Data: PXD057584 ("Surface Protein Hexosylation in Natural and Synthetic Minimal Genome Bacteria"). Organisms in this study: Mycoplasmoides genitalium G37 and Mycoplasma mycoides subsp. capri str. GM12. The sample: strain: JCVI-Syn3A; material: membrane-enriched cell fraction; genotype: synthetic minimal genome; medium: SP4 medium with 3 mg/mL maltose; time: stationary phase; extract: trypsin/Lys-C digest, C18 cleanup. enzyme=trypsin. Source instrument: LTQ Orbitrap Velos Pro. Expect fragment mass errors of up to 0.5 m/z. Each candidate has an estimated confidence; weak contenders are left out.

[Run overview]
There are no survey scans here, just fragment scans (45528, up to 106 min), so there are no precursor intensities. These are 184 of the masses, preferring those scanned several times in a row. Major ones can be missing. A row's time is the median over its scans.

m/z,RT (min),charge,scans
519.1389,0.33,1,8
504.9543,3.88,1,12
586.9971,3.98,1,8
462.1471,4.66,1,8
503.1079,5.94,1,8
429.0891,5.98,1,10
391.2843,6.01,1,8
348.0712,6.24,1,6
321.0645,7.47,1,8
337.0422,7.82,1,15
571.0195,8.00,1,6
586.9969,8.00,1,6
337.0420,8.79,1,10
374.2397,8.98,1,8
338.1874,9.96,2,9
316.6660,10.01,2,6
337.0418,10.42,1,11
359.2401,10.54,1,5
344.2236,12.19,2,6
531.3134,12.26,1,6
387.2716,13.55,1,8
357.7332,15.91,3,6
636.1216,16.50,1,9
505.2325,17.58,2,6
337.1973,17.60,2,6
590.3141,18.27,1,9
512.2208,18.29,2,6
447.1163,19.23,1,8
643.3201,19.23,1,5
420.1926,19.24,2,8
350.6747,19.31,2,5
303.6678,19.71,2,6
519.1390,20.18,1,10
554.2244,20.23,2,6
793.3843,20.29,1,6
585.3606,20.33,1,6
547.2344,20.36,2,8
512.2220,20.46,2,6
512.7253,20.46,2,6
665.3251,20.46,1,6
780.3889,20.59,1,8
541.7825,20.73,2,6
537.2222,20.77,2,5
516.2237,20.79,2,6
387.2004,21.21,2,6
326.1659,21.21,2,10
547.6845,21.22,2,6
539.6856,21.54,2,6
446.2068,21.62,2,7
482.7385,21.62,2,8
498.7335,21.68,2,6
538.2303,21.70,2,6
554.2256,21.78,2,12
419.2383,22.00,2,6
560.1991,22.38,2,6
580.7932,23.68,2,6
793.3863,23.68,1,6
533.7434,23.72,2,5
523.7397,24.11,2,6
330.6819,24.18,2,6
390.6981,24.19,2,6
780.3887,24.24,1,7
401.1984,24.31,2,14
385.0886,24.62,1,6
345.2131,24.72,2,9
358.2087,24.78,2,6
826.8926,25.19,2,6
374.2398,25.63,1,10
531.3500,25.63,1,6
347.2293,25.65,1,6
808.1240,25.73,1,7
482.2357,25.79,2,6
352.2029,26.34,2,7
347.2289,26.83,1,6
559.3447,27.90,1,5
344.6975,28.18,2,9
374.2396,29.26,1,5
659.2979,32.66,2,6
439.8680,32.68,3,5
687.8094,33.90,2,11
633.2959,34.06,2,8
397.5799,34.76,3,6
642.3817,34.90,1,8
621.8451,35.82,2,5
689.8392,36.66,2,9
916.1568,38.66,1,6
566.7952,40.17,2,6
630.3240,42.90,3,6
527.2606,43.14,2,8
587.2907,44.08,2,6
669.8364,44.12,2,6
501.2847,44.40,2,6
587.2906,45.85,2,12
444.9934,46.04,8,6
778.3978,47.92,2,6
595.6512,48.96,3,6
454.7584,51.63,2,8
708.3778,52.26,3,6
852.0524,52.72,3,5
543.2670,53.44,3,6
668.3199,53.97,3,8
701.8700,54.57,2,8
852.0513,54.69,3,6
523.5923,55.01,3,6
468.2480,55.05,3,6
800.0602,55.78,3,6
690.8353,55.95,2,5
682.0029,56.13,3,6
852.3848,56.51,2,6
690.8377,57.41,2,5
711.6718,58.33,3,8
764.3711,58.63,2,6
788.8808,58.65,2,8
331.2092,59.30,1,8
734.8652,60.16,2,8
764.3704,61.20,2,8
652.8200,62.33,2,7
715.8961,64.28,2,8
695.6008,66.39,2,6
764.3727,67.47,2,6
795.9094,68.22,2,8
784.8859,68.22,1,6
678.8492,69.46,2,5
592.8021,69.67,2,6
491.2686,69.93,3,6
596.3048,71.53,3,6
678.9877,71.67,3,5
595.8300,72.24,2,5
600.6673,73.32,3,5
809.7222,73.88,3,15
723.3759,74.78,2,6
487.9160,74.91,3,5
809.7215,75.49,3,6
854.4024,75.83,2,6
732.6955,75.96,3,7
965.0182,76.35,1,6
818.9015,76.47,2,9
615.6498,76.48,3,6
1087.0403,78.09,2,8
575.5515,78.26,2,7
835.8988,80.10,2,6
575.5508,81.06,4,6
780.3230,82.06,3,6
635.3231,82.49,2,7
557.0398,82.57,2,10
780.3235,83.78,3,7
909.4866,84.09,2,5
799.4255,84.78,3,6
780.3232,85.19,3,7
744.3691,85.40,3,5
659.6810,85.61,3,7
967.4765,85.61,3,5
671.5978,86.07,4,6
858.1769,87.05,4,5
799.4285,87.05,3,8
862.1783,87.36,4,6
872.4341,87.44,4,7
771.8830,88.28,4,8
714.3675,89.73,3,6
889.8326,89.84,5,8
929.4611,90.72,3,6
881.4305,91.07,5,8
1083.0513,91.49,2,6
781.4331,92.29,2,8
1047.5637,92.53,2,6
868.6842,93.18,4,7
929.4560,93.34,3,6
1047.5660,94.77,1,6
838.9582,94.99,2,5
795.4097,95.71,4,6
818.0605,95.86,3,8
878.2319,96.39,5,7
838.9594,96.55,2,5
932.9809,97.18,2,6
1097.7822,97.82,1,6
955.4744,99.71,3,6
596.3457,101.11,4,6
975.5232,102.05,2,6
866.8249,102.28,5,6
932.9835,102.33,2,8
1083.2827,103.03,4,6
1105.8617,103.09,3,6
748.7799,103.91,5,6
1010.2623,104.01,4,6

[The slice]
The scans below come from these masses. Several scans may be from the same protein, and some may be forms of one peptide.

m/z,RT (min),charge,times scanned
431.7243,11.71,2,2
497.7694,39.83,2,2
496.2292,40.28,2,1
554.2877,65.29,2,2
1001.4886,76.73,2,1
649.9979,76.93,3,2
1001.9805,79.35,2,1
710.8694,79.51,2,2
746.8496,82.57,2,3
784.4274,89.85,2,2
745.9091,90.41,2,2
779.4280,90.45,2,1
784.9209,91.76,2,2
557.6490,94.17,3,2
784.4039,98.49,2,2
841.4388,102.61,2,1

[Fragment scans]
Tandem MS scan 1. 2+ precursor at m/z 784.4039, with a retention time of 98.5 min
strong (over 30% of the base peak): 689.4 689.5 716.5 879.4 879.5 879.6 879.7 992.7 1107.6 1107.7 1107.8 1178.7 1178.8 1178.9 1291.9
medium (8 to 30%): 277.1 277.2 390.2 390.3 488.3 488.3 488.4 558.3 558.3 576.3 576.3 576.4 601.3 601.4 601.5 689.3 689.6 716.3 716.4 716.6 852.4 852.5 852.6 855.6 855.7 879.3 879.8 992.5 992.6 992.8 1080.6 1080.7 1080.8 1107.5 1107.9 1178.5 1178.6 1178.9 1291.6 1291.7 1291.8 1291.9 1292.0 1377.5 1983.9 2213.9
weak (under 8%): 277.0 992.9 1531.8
Assignment: FEIADIYDLNNLK
P(correct): 99%
Close rivals: none in contention
From: Phenylalanine--tRNA ligase beta subunit (pheT, Q6MT18, Mycoplasma mycoides)
Assignments: [(277.1, "b2"), (390.3, "b3"), (488.3, "y4"), (558.3, "b5-H2O"), (576.3, "b5"), (601.4, "y5"), (689.4, "b6"), (716.5, "y6"), (852.5, "b7"), (879.6, "y7"), (992.7, "y8"), (1080.7, "b9"), (1107.7, "y9"), (1178.8, "y10"), (1291.9, "y11")]

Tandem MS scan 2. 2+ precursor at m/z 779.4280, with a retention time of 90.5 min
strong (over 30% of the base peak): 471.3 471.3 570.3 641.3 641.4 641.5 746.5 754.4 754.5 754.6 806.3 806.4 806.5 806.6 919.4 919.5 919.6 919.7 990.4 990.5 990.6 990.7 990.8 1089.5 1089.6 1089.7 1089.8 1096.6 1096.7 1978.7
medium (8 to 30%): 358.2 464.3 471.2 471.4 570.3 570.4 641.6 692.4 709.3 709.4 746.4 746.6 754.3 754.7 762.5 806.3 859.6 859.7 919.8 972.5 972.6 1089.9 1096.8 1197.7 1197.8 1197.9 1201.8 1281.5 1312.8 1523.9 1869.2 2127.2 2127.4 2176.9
Assignment: NEINDLLGTNLTIK
P(correct): 80%
Close rivals: none of these, probability 20%
From: Phenylalanine--tRNA ligase beta subunit (pheT, Q6MT18, Mycoplasma mycoides), if the peptide is right
Assignments: [(471.3, "b4"), (570.3, "y5-H2O"), (746.5, "y7"), (859.7, "y8"), (972.5, "y9"), (1197.8, "b11"), (1201.8, "y11"), (1281.5, "b12-NH3")]

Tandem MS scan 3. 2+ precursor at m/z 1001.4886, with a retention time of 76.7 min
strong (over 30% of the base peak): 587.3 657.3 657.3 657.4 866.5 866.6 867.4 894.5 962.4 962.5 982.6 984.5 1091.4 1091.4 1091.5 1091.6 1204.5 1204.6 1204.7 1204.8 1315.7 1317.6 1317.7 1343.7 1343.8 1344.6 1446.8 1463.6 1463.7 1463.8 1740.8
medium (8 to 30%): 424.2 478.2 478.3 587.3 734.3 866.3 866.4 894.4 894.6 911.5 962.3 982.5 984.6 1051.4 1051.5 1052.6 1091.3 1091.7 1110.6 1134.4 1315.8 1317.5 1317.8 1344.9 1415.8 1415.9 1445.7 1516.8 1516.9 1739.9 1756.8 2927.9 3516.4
Assignment: NSLNQQLIENNFYYNK
P(correct): 90%
Close rivals: none in contention
From: Phenylalanine--tRNA ligase beta subunit (pheT, Q6MT18, Mycoplasma mycoides)
Assignments: [(424.2, "y3"), (587.3, "y4"), (657.3, "a6"), (734.3, "y5"), (894.5, "b8-NH3"), (911.5, "b8"), (962.4, "y7"), (1091.5, "y8"), (1204.6, "y9"), (1317.6, "y10"), (1415.8, "b12"), (1445.7, "y11")]

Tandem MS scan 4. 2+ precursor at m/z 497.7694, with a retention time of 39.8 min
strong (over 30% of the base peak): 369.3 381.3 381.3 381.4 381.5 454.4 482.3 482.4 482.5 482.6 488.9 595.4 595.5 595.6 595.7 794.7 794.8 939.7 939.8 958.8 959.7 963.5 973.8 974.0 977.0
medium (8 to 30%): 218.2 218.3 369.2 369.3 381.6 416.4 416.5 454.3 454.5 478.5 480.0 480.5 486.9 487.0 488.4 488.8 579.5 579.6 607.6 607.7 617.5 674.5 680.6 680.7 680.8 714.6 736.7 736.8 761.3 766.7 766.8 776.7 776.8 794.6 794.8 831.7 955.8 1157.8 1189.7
Assignment: ISNTYLQR
P(correct): 60%
Close rivals: none of these, probability 40%
From: Phenylalanine--tRNA ligase beta subunit (pheT, Q6MT18, Mycoplasma mycoides), if the peptide is right
Assignments: [(416.4, "y3 or b4"), (488.9, "precursor-H2O^2"), (579.5, "y4 or b5"), (680.6, "y5"), (794.7, "y6")]

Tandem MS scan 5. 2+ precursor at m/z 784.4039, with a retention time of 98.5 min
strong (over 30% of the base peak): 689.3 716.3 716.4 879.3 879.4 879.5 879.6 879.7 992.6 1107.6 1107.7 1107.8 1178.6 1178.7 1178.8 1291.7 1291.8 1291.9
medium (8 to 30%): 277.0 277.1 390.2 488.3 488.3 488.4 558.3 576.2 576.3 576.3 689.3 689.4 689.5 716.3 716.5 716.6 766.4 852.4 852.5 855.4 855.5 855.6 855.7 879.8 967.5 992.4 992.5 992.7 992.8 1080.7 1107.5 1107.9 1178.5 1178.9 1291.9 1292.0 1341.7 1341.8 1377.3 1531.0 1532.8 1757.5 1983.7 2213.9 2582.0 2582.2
Same precursor as scan 1 and at about the same time. The peaks in common include that scan's b9, y4, y6, y7, y8, y9, y10 and y11.
Assignment: FEIADIYDLNNLK
P(correct): 99%
Close rivals: none in contention
From: Phenylalanine--tRNA ligase beta subunit (pheT, Q6MT18, Mycoplasma mycoides)
Assignments: [(277.1, "b2"), (390.2, "b3"), (488.3, "y4"), (558.3, "b5-H2O"), (576.3, "b5"), (689.3, "b6"), (716.4, "y6"), (852.4, "b7"), (879.5, "y7"), (967.5, "b8"), (992.6, "y8"), (1080.7, "b9"), (1107.7, "y9"), (1178.7, "y10"), (1291.9, "y11")]

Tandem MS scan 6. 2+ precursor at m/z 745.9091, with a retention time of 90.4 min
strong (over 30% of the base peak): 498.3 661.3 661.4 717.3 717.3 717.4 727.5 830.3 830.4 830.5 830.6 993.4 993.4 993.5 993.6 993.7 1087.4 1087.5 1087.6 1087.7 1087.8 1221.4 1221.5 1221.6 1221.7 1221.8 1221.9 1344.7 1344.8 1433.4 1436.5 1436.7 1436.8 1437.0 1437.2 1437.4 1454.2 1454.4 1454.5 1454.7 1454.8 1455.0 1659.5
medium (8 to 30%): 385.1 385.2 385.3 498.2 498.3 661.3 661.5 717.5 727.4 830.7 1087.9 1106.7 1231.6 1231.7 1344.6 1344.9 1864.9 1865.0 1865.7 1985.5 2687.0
Assignment: (cam)-IVDLYLDDNLIK
P(correct): 35%
Close rivals: none of these, probability 65%
From: Phenylalanine--tRNA ligase beta subunit (pheT, Q6MT18, Mycoplasma mycoides), if the peptide is right
Assignments: [(385.2, "b3"), (498.3, "b4"), (661.4, "b5"), (717.3, "y6"), (830.4, "y7"), (993.5, "y8"), (1106.7, "y9"), (1221.6, "y10"), (1231.7, "b10"), (1344.8, "b11")]

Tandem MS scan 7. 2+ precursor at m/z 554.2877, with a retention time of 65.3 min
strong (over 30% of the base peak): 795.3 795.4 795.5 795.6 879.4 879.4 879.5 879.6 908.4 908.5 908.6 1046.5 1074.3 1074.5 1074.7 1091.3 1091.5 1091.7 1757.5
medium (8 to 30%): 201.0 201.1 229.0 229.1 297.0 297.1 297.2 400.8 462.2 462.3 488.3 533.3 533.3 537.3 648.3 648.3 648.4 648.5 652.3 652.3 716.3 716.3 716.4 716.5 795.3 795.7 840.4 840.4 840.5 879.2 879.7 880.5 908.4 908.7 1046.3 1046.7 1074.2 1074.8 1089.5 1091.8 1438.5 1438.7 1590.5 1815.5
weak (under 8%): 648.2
Assignment: DIYDLNNLK
P(correct): 35%
Close rivals: none of these, probability 65%
From: Phenylalanine--tRNA ligase beta subunit (pheT, Q6MT18, Mycoplasma mycoides), if the peptide is right
Assignments: [(201.0, "a2"), (229.1, "b2"), (488.3, "y4"), (716.4, "y6"), (879.5, "y7")]

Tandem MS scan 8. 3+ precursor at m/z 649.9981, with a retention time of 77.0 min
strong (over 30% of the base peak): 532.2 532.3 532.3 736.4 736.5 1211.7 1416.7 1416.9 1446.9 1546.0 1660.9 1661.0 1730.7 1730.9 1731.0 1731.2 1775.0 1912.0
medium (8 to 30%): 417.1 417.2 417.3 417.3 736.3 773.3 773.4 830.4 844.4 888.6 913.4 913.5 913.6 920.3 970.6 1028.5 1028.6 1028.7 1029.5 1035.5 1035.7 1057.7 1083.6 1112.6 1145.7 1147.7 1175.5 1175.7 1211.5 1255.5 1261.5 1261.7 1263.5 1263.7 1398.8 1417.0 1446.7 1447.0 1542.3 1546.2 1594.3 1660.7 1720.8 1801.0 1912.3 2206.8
Assignment: ITNKDDLLDFQIDQNR
P(correct): 90%
Close rivals: none in contention
From: Phenylalanine--tRNA ligase beta subunit (pheT, Q6MT18, Mycoplasma mycoides)
Assignments: [(417.3, "y3"), (532.3, "y4"), (773.4, "y6"), (830.4, "b14^2"), (913.6, "b8"), (920.3, "y7"), (1028.7, "b9"), (1029.5, "b9 13C"), (1035.5, "y8"), (1175.7, "b10"), (1261.5, "y10"), (1416.9, "b12")]

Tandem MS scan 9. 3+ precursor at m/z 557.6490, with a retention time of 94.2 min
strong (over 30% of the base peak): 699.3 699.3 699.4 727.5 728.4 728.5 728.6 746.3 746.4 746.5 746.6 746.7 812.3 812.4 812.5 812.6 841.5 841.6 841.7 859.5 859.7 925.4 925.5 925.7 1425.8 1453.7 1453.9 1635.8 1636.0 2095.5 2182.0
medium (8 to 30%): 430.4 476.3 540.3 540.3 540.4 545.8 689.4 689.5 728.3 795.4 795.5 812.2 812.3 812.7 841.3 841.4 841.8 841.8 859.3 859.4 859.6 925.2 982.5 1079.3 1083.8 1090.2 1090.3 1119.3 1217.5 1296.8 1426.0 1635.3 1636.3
Assignment: LNEINDLLGTNLTIK
P(correct): 90%
Close rivals: none in contention
From: Phenylalanine--tRNA ligase beta subunit (pheT, Q6MT18, Mycoplasma mycoides)
Assignments: [(430.4, "y8^2"), (689.5, "y6"), (699.3, "b6"), (746.5, "y7"), (795.4, "b7-NH3"), (812.5, "b7"), (841.4, "y8-H2O"), (859.5, "y8"), (925.5, "b8"), (982.5, "b9"), (1296.8, "y12-H2O")]

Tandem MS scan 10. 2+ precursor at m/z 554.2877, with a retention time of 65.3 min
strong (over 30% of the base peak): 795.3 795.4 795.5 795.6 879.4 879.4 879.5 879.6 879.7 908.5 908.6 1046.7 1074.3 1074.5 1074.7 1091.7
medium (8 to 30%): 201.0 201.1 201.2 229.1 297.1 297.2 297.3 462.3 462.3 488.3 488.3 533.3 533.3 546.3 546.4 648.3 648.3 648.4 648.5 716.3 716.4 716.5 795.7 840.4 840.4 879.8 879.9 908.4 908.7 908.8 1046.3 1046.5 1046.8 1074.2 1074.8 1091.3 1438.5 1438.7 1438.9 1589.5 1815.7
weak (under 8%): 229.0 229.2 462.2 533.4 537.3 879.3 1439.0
Assignment: DIYDLNNLK
P(correct): 35%
Close rivals: none of these, probability 65%
From: Phenylalanine--tRNA ligase beta subunit (pheT, Q6MT18, Mycoplasma mycoides), if the peptide is right
Assignments: [(201.1, "a2"), (229.1, "b2"), (488.3, "y4"), (716.4, "y6"), (879.5, "y7")]

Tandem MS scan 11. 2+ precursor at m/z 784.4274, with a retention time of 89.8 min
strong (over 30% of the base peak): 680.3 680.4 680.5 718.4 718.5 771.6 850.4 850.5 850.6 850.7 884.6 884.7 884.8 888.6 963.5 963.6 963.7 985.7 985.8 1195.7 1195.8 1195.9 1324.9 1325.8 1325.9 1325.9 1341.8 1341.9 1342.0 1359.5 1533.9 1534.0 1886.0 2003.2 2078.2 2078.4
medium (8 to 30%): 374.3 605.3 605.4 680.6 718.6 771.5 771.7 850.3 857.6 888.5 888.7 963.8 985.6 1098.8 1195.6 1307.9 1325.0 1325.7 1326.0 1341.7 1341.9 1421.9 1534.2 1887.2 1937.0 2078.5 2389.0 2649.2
Assignment: LTNYLIGLGFNNTK
P(correct): 90%
Close rivals: none in contention
From: Phenylalanine--tRNA ligase beta subunit (pheT, Q6MT18, Mycoplasma mycoides)
Assignments: [(605.4, "b5"), (680.4, "y6"), (718.5, "b6"), (850.5, "y8"), (888.6, "b8"), (963.6, "y9"), (1421.9, "b13")]

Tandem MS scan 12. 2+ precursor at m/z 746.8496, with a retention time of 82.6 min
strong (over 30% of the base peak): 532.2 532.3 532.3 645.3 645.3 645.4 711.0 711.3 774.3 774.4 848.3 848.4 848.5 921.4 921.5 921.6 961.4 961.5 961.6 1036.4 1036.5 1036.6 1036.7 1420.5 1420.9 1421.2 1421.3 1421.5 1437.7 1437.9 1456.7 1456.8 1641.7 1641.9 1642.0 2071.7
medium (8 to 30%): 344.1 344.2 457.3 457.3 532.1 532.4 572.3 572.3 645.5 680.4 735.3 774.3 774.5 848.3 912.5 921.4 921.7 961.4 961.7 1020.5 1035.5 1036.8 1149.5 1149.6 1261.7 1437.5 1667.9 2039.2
Assignment: DDLLDFQ(deam)IDQNR
P(correct): 90%
Close rivals: none in contention
From: Phenylalanine--tRNA ligase beta subunit (pheT, Q6MT18, Mycoplasma mycoides)
Assignments: [(344.1, "b3"), (457.3, "b4"), (532.3, "y4"), (572.3, "b5"), (645.3, "y5"), (680.4, "y11-H2O^2"), (774.4, "y6"), (848.4, "b7"), (921.5, "y7"), (961.5, "b8"), (1036.5, "y8"), (1149.5, "y9")]

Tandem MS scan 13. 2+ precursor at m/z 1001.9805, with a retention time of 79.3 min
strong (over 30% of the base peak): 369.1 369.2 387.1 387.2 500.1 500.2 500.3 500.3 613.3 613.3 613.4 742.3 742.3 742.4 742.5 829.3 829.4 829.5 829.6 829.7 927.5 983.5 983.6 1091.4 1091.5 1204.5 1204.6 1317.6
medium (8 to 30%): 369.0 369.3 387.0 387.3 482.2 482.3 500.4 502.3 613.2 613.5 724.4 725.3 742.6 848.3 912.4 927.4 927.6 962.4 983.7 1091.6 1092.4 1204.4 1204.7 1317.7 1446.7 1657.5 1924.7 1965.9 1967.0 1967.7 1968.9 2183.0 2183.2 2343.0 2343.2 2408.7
Relative to scan 3, this peptide measures about 0.98 Da heavier. Recurring here: scan 3's y7, y8, y9 and y10.
Assignment: NSLNQQ(deam)LIENNFYYNK
P(correct): 70%
Close rivals: NSLN(deam)QQLIENNFYYNK, probability 5%; NSLNQ(deam)QLIENNFYYNK, probability 5%; none of these, probability 20%
From: Phenylalanine--tRNA ligase beta subunit (pheT, Q6MT18, Mycoplasma mycoides)
Assignments, assuming the first: [(848.3, "y6"), (912.4, "b8"), (962.4, "y7"), (1091.5, "y8"), (1204.6, "y9"), (1317.6, "y10"), (1446.7, "y11")]

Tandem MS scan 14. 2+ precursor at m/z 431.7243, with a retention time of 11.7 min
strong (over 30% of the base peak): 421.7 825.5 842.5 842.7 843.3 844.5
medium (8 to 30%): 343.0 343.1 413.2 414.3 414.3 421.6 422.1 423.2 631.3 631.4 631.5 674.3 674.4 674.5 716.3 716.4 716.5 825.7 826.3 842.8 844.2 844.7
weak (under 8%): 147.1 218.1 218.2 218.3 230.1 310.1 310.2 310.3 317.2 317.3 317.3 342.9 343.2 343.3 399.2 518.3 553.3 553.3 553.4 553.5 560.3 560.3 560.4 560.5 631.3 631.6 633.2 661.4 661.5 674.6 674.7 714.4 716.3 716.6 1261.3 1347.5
Assignment: TSNHIYK
P(correct): 80%
Close rivals: none of these, probability 20%
From: Phenylalanine--tRNA ligase beta subunit (pheT, Q6MT18, Mycoplasma mycoides), if the peptide is right
Assignments: [(147.1, "y1"), (310.2, "y2"), (553.3, "b5"), (560.3, "y4"), (674.5, "y5"), (716.4, "b6")]

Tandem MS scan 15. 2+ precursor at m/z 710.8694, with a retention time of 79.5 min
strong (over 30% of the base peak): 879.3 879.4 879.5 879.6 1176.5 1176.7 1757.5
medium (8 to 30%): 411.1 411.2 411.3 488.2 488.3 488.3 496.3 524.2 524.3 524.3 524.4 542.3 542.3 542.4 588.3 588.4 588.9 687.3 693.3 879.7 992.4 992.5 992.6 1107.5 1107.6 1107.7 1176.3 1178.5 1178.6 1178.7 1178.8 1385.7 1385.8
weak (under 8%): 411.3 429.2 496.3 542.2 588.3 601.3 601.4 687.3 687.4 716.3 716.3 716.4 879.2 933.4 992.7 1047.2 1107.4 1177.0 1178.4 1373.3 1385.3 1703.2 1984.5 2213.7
Compared with scan 1, this peptide measures about 147.07 Da lighter. Recurring here: that scan's y4, y5, y6, y7, y8, y9 and y10. Shifted by that mass: that scan's b5 to 429.2 (b4 here), b6 to 542.3 (b5 here), b9 to 933.4 (b8 here).
Assignment: EIADIYDLNNLK
P(correct): 99%
Close rivals: none in contention
From: Phenylalanine--tRNA ligase beta subunit (pheT, Q6MT18, Mycoplasma mycoides)
Assignments: [(411.2, "b4-H2O"), (429.2, "b4"), (488.3, "y4"), (524.3, "b5-H2O"), (542.3, "b5"), (601.4, "y5"), (687.3, "b6-H2O"), (716.3, "y6"), (879.5, "y7"), (933.4, "b8"), (992.5, "y8"), (1107.6, "y9"), (1178.7, "y10")]

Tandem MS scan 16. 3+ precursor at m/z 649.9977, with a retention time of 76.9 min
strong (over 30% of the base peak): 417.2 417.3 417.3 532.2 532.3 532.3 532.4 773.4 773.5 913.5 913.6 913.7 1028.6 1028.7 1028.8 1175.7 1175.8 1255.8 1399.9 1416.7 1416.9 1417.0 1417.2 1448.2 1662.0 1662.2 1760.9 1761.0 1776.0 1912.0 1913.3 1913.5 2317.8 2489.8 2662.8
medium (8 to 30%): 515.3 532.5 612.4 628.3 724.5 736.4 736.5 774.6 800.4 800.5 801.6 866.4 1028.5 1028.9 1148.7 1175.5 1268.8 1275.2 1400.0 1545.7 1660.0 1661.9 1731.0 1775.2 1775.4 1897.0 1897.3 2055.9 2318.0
The same precursor as scan 8 and at about the same time. Shared peaks include scan 8's b8, b9, b10, b12, y3, y4 and y6.
Assignment: ITNKDDLLDFQIDQNR
P(correct): 90%
Close rivals: none in contention
From: Phenylalanine--tRNA ligase beta subunit (pheT, Q6MT18, Mycoplasma mycoides)
Assignments: [(417.3, "y3"), (515.3, "b9^2 or y4-NH3"), (532.3, "y4"), (612.4, "y15^3"), (628.3, "y5-NH3"), (773.5, "y6"), (774.6, "y6 13C"), (800.5, "b7"), (913.6, "b8"), (1028.7, "b9"), (1148.7, "y9"), (1175.7, "b10"), (1417.0, "b12"), (1660.0, "b14")]

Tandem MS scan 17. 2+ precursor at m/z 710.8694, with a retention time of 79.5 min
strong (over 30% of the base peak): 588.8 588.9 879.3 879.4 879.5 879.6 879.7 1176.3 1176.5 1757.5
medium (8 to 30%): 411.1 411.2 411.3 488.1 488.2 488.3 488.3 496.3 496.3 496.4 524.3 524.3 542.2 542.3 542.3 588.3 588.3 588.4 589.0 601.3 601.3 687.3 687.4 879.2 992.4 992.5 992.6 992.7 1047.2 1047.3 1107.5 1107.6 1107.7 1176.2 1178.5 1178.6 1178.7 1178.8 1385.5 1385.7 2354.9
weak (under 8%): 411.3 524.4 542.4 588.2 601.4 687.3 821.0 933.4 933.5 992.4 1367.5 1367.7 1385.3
Same precursor as scan 15 and at about the same time. The peaks in common include scan 15's b5, b8, y4, y5, y7, y8, y9 and y10.
Assignment: EIADIYDLNNLK
P(correct): 99%
Close rivals: none in contention
From: Phenylalanine--tRNA ligase beta subunit (pheT, Q6MT18, Mycoplasma mycoides)
Assignments: [(411.2, "b4-H2O"), (488.2, "y4"), (524.3, "b5-H2O"), (542.3, "b5"), (601.3, "y5"), (687.3, "b6-H2O"), (879.5, "y7"), (933.4, "b8"), (992.6, "y8"), (1047.3, "b9"), (1107.6, "y9"), (1178.6, "y10")]

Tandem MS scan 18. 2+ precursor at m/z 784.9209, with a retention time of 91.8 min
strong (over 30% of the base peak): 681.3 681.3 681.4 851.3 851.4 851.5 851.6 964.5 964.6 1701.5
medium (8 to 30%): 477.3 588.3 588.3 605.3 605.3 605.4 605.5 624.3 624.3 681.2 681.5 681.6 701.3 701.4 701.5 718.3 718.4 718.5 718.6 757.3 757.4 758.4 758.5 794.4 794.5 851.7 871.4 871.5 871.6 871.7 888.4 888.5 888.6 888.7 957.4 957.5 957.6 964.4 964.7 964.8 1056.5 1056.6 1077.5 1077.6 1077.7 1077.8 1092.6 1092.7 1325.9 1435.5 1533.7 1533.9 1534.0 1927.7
Compared with scan 11, this peptide measures about 0.99 Da heavier. The peaks in common include that scan's b5, b6 and b8.
Assignment: LTNYLIGLGFN(deam)NTK
P(correct): 55%
Close rivals: LTNYLIGLGFNN(deam)TK, probability 40%
From: Phenylalanine--tRNA ligase beta subunit (pheT, Q6MT18, Mycoplasma mycoides)
Assignments, assuming the first: [(477.3, "y4"), (588.3, "b5-NH3"), (605.3, "b5"), (624.3, "y5"), (681.4, "y6"), (701.4, "b6-NH3"), (718.4, "b6"), (757.4, "b7-H2O"), (794.5, "y7"), (851.5, "y8"), (871.5, "b8-NH3"), (888.5, "b8"), (964.6, "y9"), (1077.7, "y10"), (1092.7, "b10")]

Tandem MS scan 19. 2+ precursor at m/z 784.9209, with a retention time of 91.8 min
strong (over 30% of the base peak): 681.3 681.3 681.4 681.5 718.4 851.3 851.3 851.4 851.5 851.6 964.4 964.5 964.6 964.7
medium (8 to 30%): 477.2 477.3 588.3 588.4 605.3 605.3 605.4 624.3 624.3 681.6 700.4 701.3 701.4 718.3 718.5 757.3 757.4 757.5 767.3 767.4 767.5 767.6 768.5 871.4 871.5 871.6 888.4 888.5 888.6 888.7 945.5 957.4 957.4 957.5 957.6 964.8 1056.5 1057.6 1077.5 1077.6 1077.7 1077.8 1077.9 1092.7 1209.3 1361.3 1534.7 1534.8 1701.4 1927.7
Assignment: LTNYLIGLGFN(deam)NTK
P(correct): 45%
Close rivals: LTNYLIGLGFNN(deam)TK, probability 45%
From: Phenylalanine--tRNA ligase beta subunit (pheT, Q6MT18, Mycoplasma mycoides)
Assignments, assuming the first: [(477.3, "y4"), (588.3, "b5-NH3"), (605.3, "b5"), (624.3, "y5"), (681.3, "y6"), (700.4, "b6-H2O"), (701.3, "b6-NH3"), (718.4, "b6"), (757.4, "b7-H2O"), (851.4, "y8"), (871.5, "b8-NH3"), (888.5, "b8"), (945.5, "b9"), (964.6, "y9"), (1077.6, "y10"), (1092.7, "b10")]

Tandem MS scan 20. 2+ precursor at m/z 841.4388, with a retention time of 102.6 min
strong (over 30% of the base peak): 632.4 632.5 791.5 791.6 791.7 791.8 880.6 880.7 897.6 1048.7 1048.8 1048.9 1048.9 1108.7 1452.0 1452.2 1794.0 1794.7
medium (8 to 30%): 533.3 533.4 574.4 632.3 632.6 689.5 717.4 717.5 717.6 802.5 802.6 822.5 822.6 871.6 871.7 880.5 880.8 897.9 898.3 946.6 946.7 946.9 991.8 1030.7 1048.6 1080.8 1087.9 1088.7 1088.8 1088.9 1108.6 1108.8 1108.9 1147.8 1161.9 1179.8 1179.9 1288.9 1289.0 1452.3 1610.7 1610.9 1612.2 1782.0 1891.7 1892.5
Assignment: LFEIADIYDLNN(deam)LK
P(correct): 25%
Close rivals: LFEIADIYDLN(deam)NLK, probability 20%; none of these, probability 55%
From: Phenylalanine--tRNA ligase beta subunit (pheT, Q6MT18, Mycoplasma mycoides), if the peptide is right
Assignments, assuming the first: [(574.4, "b5"), (689.5, "b6"), (717.5, "y6"), (802.6, "b7"), (880.6, "y7"), (1080.8, "b9"), (1108.7, "y9"), (1179.9, "y10")]

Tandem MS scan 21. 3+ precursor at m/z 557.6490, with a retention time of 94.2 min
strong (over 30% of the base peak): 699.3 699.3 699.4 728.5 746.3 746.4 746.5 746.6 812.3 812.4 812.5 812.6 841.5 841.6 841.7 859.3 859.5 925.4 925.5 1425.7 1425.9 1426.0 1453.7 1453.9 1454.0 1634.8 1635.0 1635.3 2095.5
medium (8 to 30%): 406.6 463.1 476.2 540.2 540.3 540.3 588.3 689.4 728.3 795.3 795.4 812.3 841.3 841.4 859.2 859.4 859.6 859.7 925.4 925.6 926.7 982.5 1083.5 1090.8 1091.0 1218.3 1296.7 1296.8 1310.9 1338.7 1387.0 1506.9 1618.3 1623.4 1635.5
Same precursor as scan 9 and at about the same time. The peaks in common include that scan's b6, b7, b8, b9, y6, y7 and y8.
Assignment: LNEINDLLGTNLTIK
P(correct): 90%
Close rivals: none in contention
From: Phenylalanine--tRNA ligase beta subunit (pheT, Q6MT18, Mycoplasma mycoides)
Assignments: [(406.6, "b7^2"), (463.1, "b8^2"), (588.3, "y5"), (689.4, "y6"), (699.3, "b6"), (746.5, "y7"), (795.4, "b7-NH3"), (812.4, "b7"), (841.4, "y8-H2O"), (859.5, "y8"), (925.5, "b8"), (982.5, "b9"), (1083.5, "b10"), (1296.8, "y12-H2O"), (1310.9, "b12"), (1506.9, "b14-H2O")]

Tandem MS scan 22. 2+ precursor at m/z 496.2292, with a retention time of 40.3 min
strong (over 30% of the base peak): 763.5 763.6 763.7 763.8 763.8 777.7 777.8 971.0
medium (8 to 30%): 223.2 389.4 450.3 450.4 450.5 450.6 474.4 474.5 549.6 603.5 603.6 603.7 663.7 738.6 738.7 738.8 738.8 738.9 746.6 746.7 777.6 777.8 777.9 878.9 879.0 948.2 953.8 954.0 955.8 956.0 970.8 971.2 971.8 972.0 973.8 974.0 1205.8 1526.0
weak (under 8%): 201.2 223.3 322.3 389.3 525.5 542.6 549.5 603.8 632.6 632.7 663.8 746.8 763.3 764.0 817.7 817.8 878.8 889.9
Assignment: DLC(cam)EEVAR
P(correct): 65%
Close rivals: none of these, probability 35%
From: Phenylalanine--tRNA ligase beta subunit (pheT, Q6MT18, Mycoplasma mycoides), if the peptide is right
Assignments: [(389.4, "b3"), (474.5, "y4"), (603.6, "y5"), (746.6, "b6"), (763.7, "y6"), (817.8, "b7")]

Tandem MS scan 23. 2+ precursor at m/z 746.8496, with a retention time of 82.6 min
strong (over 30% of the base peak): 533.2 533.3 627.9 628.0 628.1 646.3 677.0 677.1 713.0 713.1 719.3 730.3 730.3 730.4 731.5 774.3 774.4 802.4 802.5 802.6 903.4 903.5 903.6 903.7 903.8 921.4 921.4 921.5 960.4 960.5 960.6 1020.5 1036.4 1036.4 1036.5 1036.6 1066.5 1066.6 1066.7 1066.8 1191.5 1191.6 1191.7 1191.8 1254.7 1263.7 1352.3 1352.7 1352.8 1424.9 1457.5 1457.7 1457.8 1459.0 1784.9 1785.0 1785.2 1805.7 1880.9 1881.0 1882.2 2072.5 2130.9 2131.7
Assignment: DDLLDFQIDQN(deam)R
P(correct): 50%
Close rivals: DDLLDFQIDQ(deam)NR, probability 40%
From: Phenylalanine--tRNA ligase beta subunit (pheT, Q6MT18, Mycoplasma mycoides)
Assignments, assuming the first: [(533.3, "y4"), (646.3, "y5"), (719.3, "b6"), (774.4, "y6"), (921.4, "y7"), (960.5, "b8"), (1036.5, "y8")]

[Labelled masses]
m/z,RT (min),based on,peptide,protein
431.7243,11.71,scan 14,TSNHIYK (uncertain),"pheT, if the peptide is right"
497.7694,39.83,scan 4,ISNTYLQR (uncertain),"pheT, if the peptide is right"
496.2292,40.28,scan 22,DLC(cam)EEVAR (uncertain),"pheT, if the peptide is right"
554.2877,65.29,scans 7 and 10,DIYDLNNLK (only a guess),"pheT, if the peptide is right"
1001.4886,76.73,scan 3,NSLNQQLIENNFYYNK,pheT
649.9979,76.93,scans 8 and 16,ITNKDDLLDFQIDQNR,pheT
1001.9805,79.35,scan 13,NSLNQQ(deam)LIENNFYYNK (site uncertain),pheT
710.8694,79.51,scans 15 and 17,EIADIYDLNNLK,pheT
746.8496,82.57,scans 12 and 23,DDLLDFQ(deam)IDQNR,pheT
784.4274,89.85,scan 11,LTNYLIGLGFNNTK,pheT
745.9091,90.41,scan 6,(cam)-IVDLYLDDNLIK (only a guess),"pheT, if the peptide is right"
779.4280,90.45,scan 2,NEINDLLGTNLTIK (uncertain),"pheT, if the peptide is right"
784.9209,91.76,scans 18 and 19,LTNYLIGLGFN(deam)NTK (site uncertain),pheT
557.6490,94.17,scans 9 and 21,LNEINDLLGTNLTIK,pheT
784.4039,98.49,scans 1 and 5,FEIADIYDLNNLK,pheT
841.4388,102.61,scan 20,LFEIADIYDLNN(deam)LK (only a guess),"pheT, if the peptide is right"

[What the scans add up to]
- Scans 1, 3, 5, 8, 9, 11, 12, 13, 15, 16, 17, 18, 19, 21 and 23: 7 peptides of Phenylalanine--tRNA ligase beta subunit (pheT, Q6MT18, Mycoplasma mycoides). These scans cover residues 411-425, 438-453, 499-512, 573-585 and 600-615 of its 794 residues. Scans 2, 4, 6, 7, 10, 14, 20 and 22 may belong here too.